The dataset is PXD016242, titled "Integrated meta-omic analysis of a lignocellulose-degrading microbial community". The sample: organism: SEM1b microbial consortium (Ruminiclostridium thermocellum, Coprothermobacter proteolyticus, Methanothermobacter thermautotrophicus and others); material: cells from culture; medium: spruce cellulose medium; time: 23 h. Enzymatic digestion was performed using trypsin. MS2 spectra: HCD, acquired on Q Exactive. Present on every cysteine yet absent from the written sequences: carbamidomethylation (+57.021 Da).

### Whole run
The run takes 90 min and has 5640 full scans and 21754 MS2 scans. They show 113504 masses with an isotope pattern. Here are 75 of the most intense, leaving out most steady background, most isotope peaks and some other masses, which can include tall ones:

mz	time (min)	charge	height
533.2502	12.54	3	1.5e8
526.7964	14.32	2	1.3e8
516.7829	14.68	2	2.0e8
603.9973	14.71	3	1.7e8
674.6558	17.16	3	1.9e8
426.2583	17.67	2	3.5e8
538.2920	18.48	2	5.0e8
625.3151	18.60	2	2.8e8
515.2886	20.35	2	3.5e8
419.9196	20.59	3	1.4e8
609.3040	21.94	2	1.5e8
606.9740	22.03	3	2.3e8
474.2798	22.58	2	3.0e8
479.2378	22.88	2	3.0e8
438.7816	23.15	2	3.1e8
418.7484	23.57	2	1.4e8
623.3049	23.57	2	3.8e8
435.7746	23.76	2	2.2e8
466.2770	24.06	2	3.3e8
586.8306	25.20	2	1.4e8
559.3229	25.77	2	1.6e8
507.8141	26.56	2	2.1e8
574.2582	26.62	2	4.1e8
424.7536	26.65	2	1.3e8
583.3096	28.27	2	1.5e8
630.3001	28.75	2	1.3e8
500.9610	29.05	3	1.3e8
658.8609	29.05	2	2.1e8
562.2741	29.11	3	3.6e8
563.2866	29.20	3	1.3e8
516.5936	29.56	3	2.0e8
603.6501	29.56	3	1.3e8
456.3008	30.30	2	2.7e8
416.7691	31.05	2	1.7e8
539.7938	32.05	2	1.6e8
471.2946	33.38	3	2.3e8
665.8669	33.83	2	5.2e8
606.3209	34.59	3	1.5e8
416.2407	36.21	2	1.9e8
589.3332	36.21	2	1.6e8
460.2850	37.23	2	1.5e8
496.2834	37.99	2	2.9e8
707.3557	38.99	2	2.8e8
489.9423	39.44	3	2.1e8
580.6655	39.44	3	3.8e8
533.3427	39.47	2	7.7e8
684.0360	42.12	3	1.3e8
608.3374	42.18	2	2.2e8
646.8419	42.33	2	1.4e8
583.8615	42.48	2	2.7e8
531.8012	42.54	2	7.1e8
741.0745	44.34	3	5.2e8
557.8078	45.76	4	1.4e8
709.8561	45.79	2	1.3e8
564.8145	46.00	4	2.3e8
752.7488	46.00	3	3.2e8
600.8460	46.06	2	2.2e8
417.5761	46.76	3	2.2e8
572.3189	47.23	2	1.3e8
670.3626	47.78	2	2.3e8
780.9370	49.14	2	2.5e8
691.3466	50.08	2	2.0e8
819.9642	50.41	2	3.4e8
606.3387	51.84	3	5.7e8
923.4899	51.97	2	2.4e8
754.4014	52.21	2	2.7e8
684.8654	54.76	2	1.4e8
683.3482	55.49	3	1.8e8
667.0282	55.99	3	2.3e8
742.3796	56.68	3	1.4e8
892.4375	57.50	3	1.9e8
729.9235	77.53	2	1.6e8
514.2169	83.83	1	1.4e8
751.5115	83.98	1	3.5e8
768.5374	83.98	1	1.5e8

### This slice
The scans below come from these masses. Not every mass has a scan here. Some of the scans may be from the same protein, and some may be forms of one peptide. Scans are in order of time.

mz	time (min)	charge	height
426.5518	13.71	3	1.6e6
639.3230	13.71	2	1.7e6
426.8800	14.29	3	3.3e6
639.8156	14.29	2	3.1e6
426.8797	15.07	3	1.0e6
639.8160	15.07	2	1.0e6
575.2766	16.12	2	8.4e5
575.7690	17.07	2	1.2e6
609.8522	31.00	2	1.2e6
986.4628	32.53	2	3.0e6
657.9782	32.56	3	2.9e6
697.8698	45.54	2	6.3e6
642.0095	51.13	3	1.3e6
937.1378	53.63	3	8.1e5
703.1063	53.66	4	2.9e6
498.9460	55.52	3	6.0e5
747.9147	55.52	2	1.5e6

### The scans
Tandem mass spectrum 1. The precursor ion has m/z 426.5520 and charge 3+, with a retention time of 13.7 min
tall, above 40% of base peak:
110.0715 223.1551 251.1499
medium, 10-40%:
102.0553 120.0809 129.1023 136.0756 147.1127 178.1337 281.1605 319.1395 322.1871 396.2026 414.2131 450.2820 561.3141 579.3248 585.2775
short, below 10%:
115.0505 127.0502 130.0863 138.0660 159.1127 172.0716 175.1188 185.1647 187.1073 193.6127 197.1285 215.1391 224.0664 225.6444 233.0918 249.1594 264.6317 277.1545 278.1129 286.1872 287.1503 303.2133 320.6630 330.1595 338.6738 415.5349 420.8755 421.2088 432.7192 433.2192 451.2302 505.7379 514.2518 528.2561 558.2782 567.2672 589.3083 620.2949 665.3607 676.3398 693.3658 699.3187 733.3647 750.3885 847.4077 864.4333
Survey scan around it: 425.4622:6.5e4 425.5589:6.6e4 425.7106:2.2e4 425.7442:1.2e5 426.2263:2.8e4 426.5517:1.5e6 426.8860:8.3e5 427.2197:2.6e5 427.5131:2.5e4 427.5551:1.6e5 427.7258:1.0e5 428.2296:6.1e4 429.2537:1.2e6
Suggested sequence: HIYNGNEFRK (99%)
Ions assigned: y1 (147.1127); y2 (303.2133); y3 (450.2820); y3^2+ (225.6444); y4 (579.3248); y5 (693.3658); y6 (750.3885); y7 (864.4333); y7^2+ (432.7192); y8^2+ (514.2518); b2 (251.1499); b3 (414.2131); b4 (528.2561); b4^2+ (264.6317); b5 (585.2775); b6 (699.3187); y1-H2O (129.1023); y1-NH3 (130.0863); y2-NH3 (286.1872); y4-H2O (561.3141); y4-H2O^2+ (281.1605); y5-NH3 (676.3398); y5-NH3^2+ (338.6738); y6-NH3 (733.3647); y7-NH3 (847.4077); y8-NH3^2+ (505.7379); b3-H2O (396.2026); b5-H2O (567.2672); a2 (223.1551); precursor-NH3^3+ (420.8755); NG internal (172.0716); IY-CO internal (249.1594); IY internal (277.1545); YN internal (278.1129); EFR internal (433.2192); E immonium (102.0553); H immonium (110.0715); F immonium (120.0809); Y immonium (136.0756); precursor-NH3^3+ iso1 (421.2088)

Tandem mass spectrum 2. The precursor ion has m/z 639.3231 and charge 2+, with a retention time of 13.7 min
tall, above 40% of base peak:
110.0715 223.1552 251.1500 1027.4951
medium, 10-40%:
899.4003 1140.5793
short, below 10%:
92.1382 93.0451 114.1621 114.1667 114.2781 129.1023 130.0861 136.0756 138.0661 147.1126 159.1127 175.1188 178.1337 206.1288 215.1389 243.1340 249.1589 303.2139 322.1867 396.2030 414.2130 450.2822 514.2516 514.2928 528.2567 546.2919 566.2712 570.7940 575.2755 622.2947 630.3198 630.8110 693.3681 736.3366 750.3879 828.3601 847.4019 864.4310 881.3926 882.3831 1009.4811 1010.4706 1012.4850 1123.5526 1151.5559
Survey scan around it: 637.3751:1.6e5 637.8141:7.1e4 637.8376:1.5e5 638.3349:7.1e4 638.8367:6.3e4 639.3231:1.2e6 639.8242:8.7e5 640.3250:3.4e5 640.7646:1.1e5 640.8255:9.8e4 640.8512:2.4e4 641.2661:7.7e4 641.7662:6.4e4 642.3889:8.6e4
The same neutral mass as scan 1, in a different charge state and at about the same time. The peaks in common include that scan's b4, y1, y2, y3, y5, y6, y7 and y8^2+.
Suggested sequence: HIYNGNEFRK (99%)
Ions assigned: y1 (147.1126); y2 (303.2139); y3 (450.2822); y5 (693.3681); y6 (750.3879); y7 (864.4310); y8 (1027.4951); y8^2+ (514.2516); y9 (1140.5793); y9^2+ (570.7940); b2 (251.1500); b3 (414.2130); b4 (528.2567); b7 (828.3601); b9^2+ (566.2712); y1-H2O (129.1023); y1-NH3 (130.0861); y7-NH3 (847.4019); y8-H2O (1009.4811); y8-NH3 (1010.4706); y9-NH3 (1123.5526); b3-H2O (396.2030); a2 (223.1552); precursor-H2O^2+ (630.3198); precursor-NH3^2+ (630.8110); H immonium (110.0715); Y immonium (136.0756)

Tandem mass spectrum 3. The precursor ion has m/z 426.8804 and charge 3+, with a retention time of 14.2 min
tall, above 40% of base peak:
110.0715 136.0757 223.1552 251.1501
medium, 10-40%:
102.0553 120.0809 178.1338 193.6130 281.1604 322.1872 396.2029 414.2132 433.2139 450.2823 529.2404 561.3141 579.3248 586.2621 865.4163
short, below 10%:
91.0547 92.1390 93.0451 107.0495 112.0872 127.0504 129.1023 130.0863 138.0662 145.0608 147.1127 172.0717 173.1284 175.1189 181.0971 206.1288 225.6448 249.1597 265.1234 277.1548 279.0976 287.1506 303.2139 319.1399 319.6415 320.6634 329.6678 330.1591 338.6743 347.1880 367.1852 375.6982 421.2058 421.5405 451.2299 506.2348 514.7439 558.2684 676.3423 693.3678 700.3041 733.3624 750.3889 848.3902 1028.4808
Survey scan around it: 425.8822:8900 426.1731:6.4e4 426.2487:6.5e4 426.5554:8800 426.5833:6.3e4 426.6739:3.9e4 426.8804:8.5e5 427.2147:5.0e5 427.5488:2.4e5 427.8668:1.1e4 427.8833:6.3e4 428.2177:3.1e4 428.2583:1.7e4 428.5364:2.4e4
Against scan 1, this peptide measures about 0.99 Da heavier. Shared peaks include scan 1's b3, y1, y2, y3, y3^2+, y4, y5 and y6. Moved by the same mass, divided by the ion's charge: that scan's b4 to 529.2404, b4^2+ to 265.1234, b5 to 586.2621, b6 to 700.3041, y7 to 865.4163.
Suggested sequence: HIYN[Deamidated]GNEFRK (99%)
Ions assigned: y1 (147.1127); y2 (303.2139); y3 (450.2823); y3^2+ (225.6448); y4 (579.3248); y5 (693.3678); y5^2+ (347.1880); y6 (750.3889); y6^2+ (375.6982); y7 (865.4163); y7^2+ (433.2139); y8 (1028.4808); y8^2+ (514.7439); b2 (251.1501); b3 (414.2132); b4 (529.2404); b4^2+ (265.1234); b5 (586.2621); b6 (700.3041); y1-H2O (129.1023); y1-NH3 (130.0863); y4-H2O (561.3141); y4-H2O^2+ (281.1604); y5-NH3 (676.3423); y5-NH3^2+ (338.6743); y6-NH3 (733.3624); y6-NH3^2+ (367.1852); y7-NH3 (848.3902); y8-NH3^2+ (506.2348); b3-H2O (396.2029); a2 (223.1552); a5 (558.2684); precursor-NH3^3+ (421.2058); GN internal (172.0717); IY-CO internal (249.1597); IY internal (277.1548); YN[Deamidated] internal (279.0976); E immonium (102.0553); H immonium (110.0715); R-NH3 immonium (112.0872); F immonium (120.0809); Y immonium (136.0757); precursor-NH3^3+ iso1 (421.5405)

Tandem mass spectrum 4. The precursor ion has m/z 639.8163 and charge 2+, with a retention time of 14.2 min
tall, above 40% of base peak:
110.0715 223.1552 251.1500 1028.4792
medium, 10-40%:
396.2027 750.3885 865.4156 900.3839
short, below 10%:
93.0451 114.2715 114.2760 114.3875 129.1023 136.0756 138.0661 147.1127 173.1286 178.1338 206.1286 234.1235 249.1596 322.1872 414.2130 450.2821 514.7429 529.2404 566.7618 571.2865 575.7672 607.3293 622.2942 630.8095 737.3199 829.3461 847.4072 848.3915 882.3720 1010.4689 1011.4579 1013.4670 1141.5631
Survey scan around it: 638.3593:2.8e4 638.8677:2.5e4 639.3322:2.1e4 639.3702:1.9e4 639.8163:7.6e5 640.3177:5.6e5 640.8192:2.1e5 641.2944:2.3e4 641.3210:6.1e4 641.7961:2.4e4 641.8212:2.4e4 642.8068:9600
Same neutral mass as scan 3, at another charge and at about the same time. Shared peaks include that scan's b3, b4, y1, y3, y6, y7, y8 and y8^2+.
Suggested sequence: HIYN[Deamidated]GNEFRK (99%)
Ions assigned: y1 (147.1127); y3 (450.2821); y6 (750.3885); y7 (865.4156); y8 (1028.4792); y8^2+ (514.7429); y9 (1141.5631); y9^2+ (571.2865); b2 (251.1500); b3 (414.2130); b4 (529.2404); b7 (829.3461); b9^2+ (566.7618); y1-H2O (129.1023); y7-H2O (847.4072); y7-NH3 (848.3915); y8-H2O (1010.4689); y8-NH3 (1011.4579); b3-H2O (396.2027); a2 (223.1552); precursor-H2O^2+ (630.8095); H immonium (110.0715); Y immonium (136.0756)

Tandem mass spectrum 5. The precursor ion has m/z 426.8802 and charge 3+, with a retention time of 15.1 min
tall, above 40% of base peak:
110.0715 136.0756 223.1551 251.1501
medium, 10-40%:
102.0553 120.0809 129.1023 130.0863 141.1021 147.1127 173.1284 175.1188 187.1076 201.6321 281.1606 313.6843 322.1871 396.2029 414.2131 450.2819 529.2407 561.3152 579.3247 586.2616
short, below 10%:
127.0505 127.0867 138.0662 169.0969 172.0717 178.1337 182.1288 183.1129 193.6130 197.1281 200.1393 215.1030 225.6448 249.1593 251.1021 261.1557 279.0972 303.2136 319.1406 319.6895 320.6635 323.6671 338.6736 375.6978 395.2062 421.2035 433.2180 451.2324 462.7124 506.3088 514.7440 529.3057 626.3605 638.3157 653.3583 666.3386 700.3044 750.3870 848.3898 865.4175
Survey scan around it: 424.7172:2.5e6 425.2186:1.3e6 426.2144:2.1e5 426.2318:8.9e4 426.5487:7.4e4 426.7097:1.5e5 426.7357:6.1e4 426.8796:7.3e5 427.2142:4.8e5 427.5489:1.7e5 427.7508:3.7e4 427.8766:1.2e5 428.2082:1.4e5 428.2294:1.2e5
The same precursor as scan 3. Recurring here: scan 3's y2, y3, y3^2+, y4, y6, y6^2+, y7 and y8^2+.
Suggested sequence: HIYN[Deamidated]GNEFRK (99%)
Ions assigned: y1 (147.1127); y2 (303.2136); y3 (450.2819); y3^2+ (225.6448); y4 (579.3247); y6 (750.3870); y6^2+ (375.6978); y7 (865.4175); y8^2+ (514.7440); b2 (251.1501); b3 (414.2131); b4 (529.2407); b5 (586.2616); b6 (700.3044); y1-H2O (129.1023); y1-NH3 (130.0863); y4-H2O (561.3152); y4-H2O^2+ (281.1606); y5-NH3^2+ (338.6736); y7-NH3 (848.3898); b3-H2O (396.2029); a2 (223.1551); precursor-NH3^3+ (421.2035); GN internal (172.0717); YN[Deamidated]-CO internal (251.1021); YN[Deamidated] internal (279.0972); EFR internal (433.2180); E immonium (102.0553); H immonium (110.0715); F immonium (120.0809); Y immonium (136.0756)

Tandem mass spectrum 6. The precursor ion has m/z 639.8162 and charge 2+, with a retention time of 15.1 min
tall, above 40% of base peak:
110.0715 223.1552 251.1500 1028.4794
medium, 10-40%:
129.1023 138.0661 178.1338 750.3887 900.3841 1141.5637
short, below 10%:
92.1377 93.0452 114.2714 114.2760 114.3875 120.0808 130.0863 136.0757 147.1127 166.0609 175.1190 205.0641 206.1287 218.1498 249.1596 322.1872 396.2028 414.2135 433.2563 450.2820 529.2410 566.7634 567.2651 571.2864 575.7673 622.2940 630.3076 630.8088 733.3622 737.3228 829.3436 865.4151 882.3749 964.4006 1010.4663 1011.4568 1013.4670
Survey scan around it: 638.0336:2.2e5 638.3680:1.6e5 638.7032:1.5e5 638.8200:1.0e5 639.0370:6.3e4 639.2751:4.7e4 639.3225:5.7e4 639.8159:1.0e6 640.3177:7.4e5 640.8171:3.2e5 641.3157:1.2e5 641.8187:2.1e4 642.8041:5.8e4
The same precursor as scan 4. The peaks in common include that scan's b9^2+, y1, y3, y6, y7, y8, y9 and y9^2+.
Suggested sequence: HIYN[Deamidated]GNEFRK (99%)
Ions assigned: y1 (147.1127); y3 (450.2820); y6 (750.3887); y7 (865.4151); y8 (1028.4794); y9 (1141.5637); y9^2+ (571.2864); b2 (251.1500); b3 (414.2135); b4 (529.2410); b7 (829.3436); b9^2+ (566.7634); y1-H2O (129.1023); y1-NH3 (130.0863); y3-NH3 (433.2563); y6-NH3 (733.3622); y8-H2O (1010.4663); y8-NH3 (1011.4568); b3-H2O (396.2028); a2 (223.1552); precursor-H2O^2+ (630.8088); H immonium (110.0715); F immonium (120.0808); Y immonium (136.0757); b9^2+ iso1 (567.2651)

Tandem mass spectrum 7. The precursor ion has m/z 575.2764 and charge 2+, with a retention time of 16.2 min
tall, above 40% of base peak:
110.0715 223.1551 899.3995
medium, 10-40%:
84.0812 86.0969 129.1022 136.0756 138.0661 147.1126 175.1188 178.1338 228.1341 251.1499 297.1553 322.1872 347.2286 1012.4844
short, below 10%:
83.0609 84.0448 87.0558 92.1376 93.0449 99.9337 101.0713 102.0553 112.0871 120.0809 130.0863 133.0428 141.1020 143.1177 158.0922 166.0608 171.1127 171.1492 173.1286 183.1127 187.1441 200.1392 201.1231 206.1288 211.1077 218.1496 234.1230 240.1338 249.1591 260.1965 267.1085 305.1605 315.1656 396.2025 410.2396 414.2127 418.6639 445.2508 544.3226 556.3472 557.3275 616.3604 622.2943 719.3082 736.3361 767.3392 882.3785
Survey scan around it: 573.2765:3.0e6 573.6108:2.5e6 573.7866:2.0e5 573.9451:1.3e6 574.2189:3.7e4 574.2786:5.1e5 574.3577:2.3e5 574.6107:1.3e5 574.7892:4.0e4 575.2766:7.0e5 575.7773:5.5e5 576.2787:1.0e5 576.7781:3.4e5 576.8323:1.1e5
Relative to scan 2, the neutral mass is about 128.09 Da lighter. The peaks in common include scan 2's b2 and b3. Shifted by that mass: that scan's y2 to 175.1188 (y1 here), y3 to 322.1872 (y2 here), y6 to 622.2943 (y5 here), y7 to 736.3361 (y6 here), y8 to 899.3995 (y7 here).
Suggested sequence: HIYNGNEFR (99%)
Ions assigned: y1 (175.1188); y2 (322.1872); y5 (622.2943); y6 (736.3361); y7 (899.3995); y8 (1012.4844); b2 (251.1499); b3 (414.2127); y1-NH3 (158.0922); y2-NH3 (305.1605); y6-NH3 (719.3082); y7-NH3 (882.3785); b3-H2O (396.2025); a2 (223.1551); E-H2O immonium (84.0448); L/I immonium (86.0969); N immonium (87.0558); E immonium (102.0553); H immonium (110.0715); R-NH3 immonium (112.0871); F immonium (120.0809); Y immonium (136.0756)

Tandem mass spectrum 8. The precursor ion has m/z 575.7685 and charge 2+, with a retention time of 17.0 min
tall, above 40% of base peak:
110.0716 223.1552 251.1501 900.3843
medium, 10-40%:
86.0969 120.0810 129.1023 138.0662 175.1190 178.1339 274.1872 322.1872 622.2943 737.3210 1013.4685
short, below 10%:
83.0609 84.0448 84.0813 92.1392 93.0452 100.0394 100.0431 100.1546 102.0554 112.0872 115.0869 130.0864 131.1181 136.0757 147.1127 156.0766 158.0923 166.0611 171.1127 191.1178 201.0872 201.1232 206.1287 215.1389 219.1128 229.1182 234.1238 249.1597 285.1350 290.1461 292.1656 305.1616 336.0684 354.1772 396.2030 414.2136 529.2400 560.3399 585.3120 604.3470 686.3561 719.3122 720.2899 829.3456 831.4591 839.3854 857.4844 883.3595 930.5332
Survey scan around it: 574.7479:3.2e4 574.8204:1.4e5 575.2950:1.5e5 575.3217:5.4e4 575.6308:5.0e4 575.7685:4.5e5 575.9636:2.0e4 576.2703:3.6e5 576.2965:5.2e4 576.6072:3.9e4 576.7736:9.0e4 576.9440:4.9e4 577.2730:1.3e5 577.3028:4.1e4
Compared with scan 7, the neutral mass is about 0.98 Da heavier. Shared peaks include scan 7's b2, b3, y1, y2 and y5. Moved by the same mass: that scan's y6 to 737.3210, y7 to 900.3843, y8 to 1013.4685.
Suggested sequence: HIYN[Deamidated]GNEFR (99%)
Ions assigned: y1 (175.1190); y2 (322.1872); y5 (622.2943); y6 (737.3210); y7 (900.3843); y8 (1013.4685); b2 (251.1501); b3 (414.2136); b4 (529.2400); b7 (829.3456); y1-NH3 (158.0923); y2-NH3 (305.1616); y6-H2O (719.3122); y6-NH3 (720.2899); y7-NH3 (883.3595); b3-H2O (396.2030); a2 (223.1552); E-H2O immonium (84.0448); L/I immonium (86.0969); E immonium (102.0554); H immonium (110.0716); R-NH3 immonium (112.0872); F immonium (120.0810); Y immonium (136.0757)

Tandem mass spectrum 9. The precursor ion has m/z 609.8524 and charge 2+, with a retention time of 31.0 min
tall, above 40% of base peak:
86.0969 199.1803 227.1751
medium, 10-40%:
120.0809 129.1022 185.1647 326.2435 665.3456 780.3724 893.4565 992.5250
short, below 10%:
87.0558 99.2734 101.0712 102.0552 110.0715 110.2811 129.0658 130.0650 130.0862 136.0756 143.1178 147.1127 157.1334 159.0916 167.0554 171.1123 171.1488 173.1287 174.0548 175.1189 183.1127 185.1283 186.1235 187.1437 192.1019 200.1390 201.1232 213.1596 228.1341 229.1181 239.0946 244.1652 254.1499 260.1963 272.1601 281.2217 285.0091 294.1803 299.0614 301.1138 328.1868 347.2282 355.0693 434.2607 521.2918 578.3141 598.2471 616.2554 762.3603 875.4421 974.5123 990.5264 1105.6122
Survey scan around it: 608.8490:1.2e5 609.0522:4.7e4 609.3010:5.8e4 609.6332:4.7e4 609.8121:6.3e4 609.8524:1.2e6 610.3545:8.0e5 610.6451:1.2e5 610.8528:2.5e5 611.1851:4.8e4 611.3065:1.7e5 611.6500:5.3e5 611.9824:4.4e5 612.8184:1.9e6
Suggested sequence: ILVIN[Deamidated]SGSSSLK (99%)
Ions assigned: y1 (147.1127); y2 (260.1963); y3 (347.2282); y4 (434.2607); y5 (521.2918); y6 (578.3141); y7 (665.3456); y8 (780.3724); y9 (893.4565); y10 (992.5250); y11 (1105.6122); b2 (227.1751); b3 (326.2435); y1-H2O (129.1022); y1-NH3 (130.0862); y8-H2O (762.3603); y9-H2O (875.4421); y10-H2O (974.5123); a2 (199.1803); SL-CO internal (173.1287); SL-H2O internal (183.1127); LV-CO internal (185.1647); SL internal (201.1232); LV internal (213.1596); IN[Deamidated] internal (229.1181); VIN[Deamidated] internal (328.1868); L/I immonium (86.0969)

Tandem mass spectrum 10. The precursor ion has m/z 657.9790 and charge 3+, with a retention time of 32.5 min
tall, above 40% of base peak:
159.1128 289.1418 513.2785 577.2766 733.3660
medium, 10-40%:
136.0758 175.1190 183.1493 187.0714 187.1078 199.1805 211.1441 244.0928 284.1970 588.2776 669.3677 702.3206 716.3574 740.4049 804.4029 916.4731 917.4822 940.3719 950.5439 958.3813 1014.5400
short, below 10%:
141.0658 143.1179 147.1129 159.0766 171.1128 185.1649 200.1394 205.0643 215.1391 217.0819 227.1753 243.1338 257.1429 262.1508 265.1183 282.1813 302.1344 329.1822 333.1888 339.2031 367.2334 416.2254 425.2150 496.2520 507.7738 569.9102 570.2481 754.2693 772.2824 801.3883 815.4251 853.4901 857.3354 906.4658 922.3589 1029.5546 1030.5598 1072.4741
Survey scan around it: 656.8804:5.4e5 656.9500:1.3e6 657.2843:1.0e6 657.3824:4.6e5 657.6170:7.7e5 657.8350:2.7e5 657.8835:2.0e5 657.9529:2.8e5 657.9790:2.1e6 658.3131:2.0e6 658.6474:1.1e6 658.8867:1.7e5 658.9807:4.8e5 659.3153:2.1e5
Suggested sequence: SVDTSM[Oxidation]GYTPLAGVPM[Oxidation]GTR (99%)
Ions assigned: y1 (175.1190); y3 (333.1888); y5 (577.2766); y5^2+ (289.1418); y7 (733.3660); y8 (804.4029); y9 (917.4822); y10 (1014.5400); y10^2+ (507.7738); b2 (187.1078); b3 (302.1344); b8 (857.3354); b9 (958.3813); y4-CH4SO (416.2254); y5-CH4SO (513.2785); y5-CH4SO^2+ (257.1429); y7-CH4SO (669.3677); y8-CH4SO (740.4049); y9-CH4SO (853.4901); y10-CH4SO (950.5439); b9-H2O (940.3719); a2 (159.1128); GT-H2O internal (141.0658); GT internal (159.0766); PL-CO internal (183.1493); M[Oxidation]G internal (205.0643); PL internal (211.1441); DT internal (217.0819); YT internal (265.1183); PLA internal (282.1813); PLAG internal (339.2031); Y immonium (136.0758)

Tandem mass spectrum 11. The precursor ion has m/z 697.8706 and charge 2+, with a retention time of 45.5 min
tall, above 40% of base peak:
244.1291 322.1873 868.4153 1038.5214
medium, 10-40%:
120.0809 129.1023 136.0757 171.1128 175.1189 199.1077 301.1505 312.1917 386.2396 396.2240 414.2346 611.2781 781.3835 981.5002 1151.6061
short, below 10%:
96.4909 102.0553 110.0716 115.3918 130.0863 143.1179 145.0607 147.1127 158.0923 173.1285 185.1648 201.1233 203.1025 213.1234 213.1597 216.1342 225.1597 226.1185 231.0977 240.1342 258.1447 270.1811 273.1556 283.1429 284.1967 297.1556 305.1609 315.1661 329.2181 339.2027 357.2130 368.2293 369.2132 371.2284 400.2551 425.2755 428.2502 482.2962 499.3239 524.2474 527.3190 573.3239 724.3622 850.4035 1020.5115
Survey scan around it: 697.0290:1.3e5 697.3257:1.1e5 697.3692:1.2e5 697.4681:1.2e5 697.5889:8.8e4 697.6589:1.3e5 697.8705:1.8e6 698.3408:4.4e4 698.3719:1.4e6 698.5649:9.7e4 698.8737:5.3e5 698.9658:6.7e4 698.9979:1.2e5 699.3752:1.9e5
Suggested sequence: SGVLGISGISSDFR (75%) or SGVLGLSGISSDFR (20%)
Leucine and isoleucine cannot be told apart here.
Ions assigned under the best match: y1 (175.1189); y2 (322.1873); y4 (524.2474); y5 (611.2781); y6 (724.3622); y7 (781.3835); y8 (868.4153); y9 (981.5002); y10 (1038.5214); y11 (1151.6061); b2 (145.0607); b3 (244.1291); b4 (357.2130); b5 (414.2346); b6 (527.3190); y1-NH3 (158.0923); y2-NH3 (305.1609); y8-H2O (850.4035); y10-H2O (1020.5115); b3-H2O (226.1185); b4-H2O (339.2027); b5-H2O (396.2240); a3 (216.1342); a4 (329.2181); a5 (386.2396); a6 (499.3239); LG-CO internal (143.1179); LG internal (171.1128); IS-CO internal (173.1285); VL-CO internal (185.1648); IS internal (201.1233); VL internal (213.1597); GIS-H2O internal (240.1342); GIS internal (258.1447); GVL internal (270.1811); LGI internal (284.1967); GISG internal (315.1661); LGIS internal (371.2284); F immonium (120.0809)

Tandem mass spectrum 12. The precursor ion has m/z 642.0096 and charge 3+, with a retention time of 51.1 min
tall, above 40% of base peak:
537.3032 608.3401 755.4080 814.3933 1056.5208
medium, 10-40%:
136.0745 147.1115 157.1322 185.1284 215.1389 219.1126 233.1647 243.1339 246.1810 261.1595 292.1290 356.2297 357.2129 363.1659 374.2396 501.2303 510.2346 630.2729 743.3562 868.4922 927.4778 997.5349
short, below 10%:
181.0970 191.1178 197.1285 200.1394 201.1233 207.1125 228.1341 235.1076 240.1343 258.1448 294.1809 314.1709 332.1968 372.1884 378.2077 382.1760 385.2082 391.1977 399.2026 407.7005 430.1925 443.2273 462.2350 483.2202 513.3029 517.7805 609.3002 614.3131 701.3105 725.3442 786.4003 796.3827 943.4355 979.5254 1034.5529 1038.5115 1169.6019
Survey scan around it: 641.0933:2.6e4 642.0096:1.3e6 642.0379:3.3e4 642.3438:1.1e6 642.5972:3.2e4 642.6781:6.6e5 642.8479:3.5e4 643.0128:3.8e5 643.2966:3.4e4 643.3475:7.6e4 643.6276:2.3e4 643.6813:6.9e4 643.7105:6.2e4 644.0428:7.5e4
Suggested sequence: GDEKAELALEIFAYQVK (99%)
Ions assigned: y1 (147.1115); y2 (246.1810); y3 (374.2396); y4 (537.3032); y5 (608.3401); y6 (755.4080); y6^2+ (378.2077); y7 (868.4922); y8 (997.5349); b4 (430.1925); b5 (501.2303); b6 (630.2729); b7 (743.3562); b8 (814.3933); b8^2+ (407.7005); b9 (927.4778); b10 (1056.5208); b11 (1169.6019); y3-H2O (356.2297); y3-NH3 (357.2129); y8-H2O (979.5254); b5-H2O (483.2202); b7-H2O (725.3442); b8-H2O (796.3827); b10-H2O (1038.5115); a8 (786.4003); LA-CO internal (157.1322); LA internal (185.1284); FA-CO internal (191.1178); KA internal (200.1394); AY-CO internal (207.1125); EL-CO internal (215.1389); FA internal (219.1126); QV internal (228.1341); IF-CO internal (233.1647); AY internal (235.1076); EK-H2O internal (240.1343); EL internal (243.1339); EK internal (258.1448); IF internal (261.1595); YQ internal (292.1290); AEL internal (314.1709); IFA internal (332.1968); AYQ internal (363.1659); FAY internal (382.1760); AELA internal (385.2082); YQV internal (391.1977); AYQV internal (462.2350); FAYQ internal (510.2346); Y immonium (136.0745)

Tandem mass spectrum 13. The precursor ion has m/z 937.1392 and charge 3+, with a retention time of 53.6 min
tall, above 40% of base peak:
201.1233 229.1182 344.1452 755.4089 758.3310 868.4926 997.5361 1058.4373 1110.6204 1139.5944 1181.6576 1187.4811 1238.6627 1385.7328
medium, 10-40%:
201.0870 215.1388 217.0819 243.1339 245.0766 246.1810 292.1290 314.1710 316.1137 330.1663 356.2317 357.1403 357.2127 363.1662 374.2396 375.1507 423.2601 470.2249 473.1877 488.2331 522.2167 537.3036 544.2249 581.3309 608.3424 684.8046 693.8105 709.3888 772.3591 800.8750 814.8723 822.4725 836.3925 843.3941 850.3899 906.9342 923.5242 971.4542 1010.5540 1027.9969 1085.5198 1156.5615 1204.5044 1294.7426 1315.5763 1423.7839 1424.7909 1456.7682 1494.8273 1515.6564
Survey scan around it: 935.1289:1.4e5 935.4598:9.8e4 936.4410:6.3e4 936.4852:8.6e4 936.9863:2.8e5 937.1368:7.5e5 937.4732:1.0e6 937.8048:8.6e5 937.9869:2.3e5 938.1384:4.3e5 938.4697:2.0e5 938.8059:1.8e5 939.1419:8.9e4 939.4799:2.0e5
Suggested sequence: DLDEAAEKGD[Methyl]EKAELALEIFAYQVK (50%) or DLDEAAEKGDE[Methyl]KAELALEIFAYQVK (25%) or DLDEAAEK[Methyl]GDEKAELALEIFAYQVK (5%) or DLDEAAEKGDEK[Methyl]AELALEIFAYQVK (5%)
Positional isomers that this scan does not fully resolve.
Ions assigned under the best match: y2 (246.1810); y3 (374.2396); y4 (537.3036); y5 (608.3424); y6 (755.4089); y7 (868.4926); y8 (997.5361); y9 (1110.6204); y10 (1181.6576); y11 (1294.7426); y12 (1423.7839); y13 (1494.8273); b2 (229.1182); b3 (344.1452); b4 (473.1877); b5 (544.2249); y3-H2O (356.2317); y3-NH3 (357.2127); a2 (201.1233); EA internal (201.0870); EL-CO internal (215.1388); DE-CO internal (217.0819); EL internal (243.1339); DE internal (245.0766); YQ internal (292.1290); AEL internal (314.1710); DEA internal (316.1137); AYQ internal (363.1662); y12 iso1 (1424.7909)

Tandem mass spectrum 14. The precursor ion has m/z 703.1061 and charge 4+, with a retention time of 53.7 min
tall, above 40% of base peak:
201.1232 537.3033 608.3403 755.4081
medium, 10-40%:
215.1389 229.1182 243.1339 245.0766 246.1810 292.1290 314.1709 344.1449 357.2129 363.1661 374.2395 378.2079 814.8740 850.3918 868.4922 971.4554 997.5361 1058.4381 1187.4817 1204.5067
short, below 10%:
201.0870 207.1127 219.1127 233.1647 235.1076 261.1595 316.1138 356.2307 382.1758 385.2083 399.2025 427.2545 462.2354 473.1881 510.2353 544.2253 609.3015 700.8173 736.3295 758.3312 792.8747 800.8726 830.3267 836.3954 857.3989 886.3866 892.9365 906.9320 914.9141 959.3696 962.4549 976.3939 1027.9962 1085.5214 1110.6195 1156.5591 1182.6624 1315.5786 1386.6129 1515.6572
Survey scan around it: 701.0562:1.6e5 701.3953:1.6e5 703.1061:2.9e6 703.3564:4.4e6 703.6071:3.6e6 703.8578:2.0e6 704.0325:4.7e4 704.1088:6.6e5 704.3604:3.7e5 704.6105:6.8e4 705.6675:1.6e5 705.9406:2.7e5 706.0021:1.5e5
Suggested sequence: DLDEAAEKGD[Methyl]EKAELALEIFAYQVK (35%) or DLDEAAEKGDE[Methyl]KAELALEIFAYQVK (15%) or DLDEAAEKGDEKAE[Methyl]LALEIFAYQVK (15%) or DLDEAAE[Methyl]KGDEKAELALEIFAYQVK (10%)
Positional isomers that this scan does not fully resolve.
Ions assigned under the best match: y2 (246.1810); y3 (374.2395); y4 (537.3033); y5 (608.3403); y6 (755.4081); y6^2+ (378.2079); y7 (868.4922); y8 (997.5361); y9 (1110.6195); b2 (229.1182); b3 (344.1449); b4 (473.1881); b5 (544.2253); y3-H2O (356.2307); y3-NH3 (357.2129); b18-H2O^2+ (962.4549); a2 (201.1232); EA internal (201.0870); AY-CO internal (207.1127); EL-CO internal (215.1389); FA internal (219.1127); IF-CO internal (233.1647); AY internal (235.1076); EL internal (243.1339); DE internal (245.0766); IF internal (261.1595); YQ internal (292.1290); AEL internal (314.1709); DEA internal (316.1138); AYQ internal (363.1661); FAY internal (382.1758); AELA internal (385.2083); ELAL internal (427.2545); AYQV internal (462.2354); FAYQ internal (510.2353)

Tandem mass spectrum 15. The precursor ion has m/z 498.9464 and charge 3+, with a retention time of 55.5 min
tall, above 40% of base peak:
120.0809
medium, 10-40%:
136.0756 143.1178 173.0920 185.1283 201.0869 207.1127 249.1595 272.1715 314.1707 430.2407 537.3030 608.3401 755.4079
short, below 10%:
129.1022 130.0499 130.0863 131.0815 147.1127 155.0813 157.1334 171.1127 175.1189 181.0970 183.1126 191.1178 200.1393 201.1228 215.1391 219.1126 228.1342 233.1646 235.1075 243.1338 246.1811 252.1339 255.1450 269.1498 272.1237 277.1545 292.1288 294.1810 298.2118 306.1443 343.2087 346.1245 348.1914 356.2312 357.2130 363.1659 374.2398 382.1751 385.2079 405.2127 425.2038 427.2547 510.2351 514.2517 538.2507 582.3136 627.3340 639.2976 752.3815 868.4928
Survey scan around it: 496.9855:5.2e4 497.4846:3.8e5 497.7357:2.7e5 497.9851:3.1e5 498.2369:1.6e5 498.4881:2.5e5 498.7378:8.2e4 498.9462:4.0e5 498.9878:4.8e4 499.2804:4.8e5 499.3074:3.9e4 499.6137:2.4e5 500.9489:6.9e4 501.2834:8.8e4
Against scan 12, the neutral mass is about 429.19 Da lighter. The peaks in common include that scan's y1, y2, y3, y4, y5, y6 and y7. Shifted by that mass: that scan's b6 to 201.0869 (b2 here), b7 to 314.1707 (b3 here), b8 to 385.2079 (b4 here), b10 to 627.3340 (b6 here).
Suggested sequence: AELALEIFAYQVK (99%)
Ions assigned: y1 (147.1127); y2 (246.1811); y3 (374.2398); y4 (537.3030); y5 (608.3401); y6 (755.4079); y7 (868.4928); b2 (201.0869); b3 (314.1707); b4 (385.2079); b6 (627.3340); y1-H2O (129.1022); y1-NH3 (130.0863); y3-H2O (356.2312); y3-NH3 (357.2130); a2 (173.0920); LA-CO internal (157.1334); LA internal (185.1283); FA-CO internal (191.1178); QV-CO internal (200.1393); AY-CO internal (207.1127); EL-CO internal (215.1391); FA internal (219.1126); QV internal (228.1342); AY internal (235.1075); EL internal (243.1338); YQ internal (292.1288); LAL internal (298.2118); AYQ internal (363.1659); FAY internal (382.1751); ELAL internal (427.2547); FAYQ internal (510.2351); F immonium (120.0809); Y immonium (136.0756)

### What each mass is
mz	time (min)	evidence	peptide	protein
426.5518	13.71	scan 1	HIYNGNEFRK	ackA
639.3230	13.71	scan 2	HIYNGNEFRK	ackA
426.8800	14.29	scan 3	HIYN[Deamidated]GNEFRK	ackA
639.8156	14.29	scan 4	HIYN[Deamidated]GNEFRK	ackA
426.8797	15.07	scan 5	HIYN[Deamidated]GNEFRK	ackA
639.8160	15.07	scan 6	HIYN[Deamidated]GNEFRK	ackA
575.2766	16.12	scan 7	HIYNGNEFR	ackA
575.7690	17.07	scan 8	HIYN[Deamidated]GNEFR	ackA
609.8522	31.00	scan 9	ILVIN[Deamidated]SGSSSLK	ackA
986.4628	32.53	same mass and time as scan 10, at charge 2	SVDTSM[Oxidation]GYTPLAGVPM[Oxidation]GTR	ackA
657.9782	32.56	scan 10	SVDTSM[Oxidation]GYTPLAGVPM[Oxidation]GTR	ackA
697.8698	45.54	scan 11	SGVLGISGISSDFR (I or L uncertain)	ackA
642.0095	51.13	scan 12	GDEKAELALEIFAYQVK	ackA
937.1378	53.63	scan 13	DLDEAAEKGD[Methyl]EKAELALEIFAYQVK (site uncertain)	ackA
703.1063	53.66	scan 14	DLDEAAEKGD[Methyl]EKAELALEIFAYQVK (only a guess)	ackA, if the peptide is right
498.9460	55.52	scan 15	AELALEIFAYQVK	ackA
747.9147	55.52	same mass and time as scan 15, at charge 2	AELALEIFAYQVK	ackA

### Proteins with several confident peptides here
- Scans 1, 2, 3, 4, 5, 6, 7, 8, 9, 10, 11, 12, 13 and 15: 8 peptides of Acetate kinase (ackA, L7VPA4, Thermoclostridium stercorarium). These scans cover residues 3-14, 43-52, 222-240 and 271-309 of its 398 residues. Scan 14 may belong here too.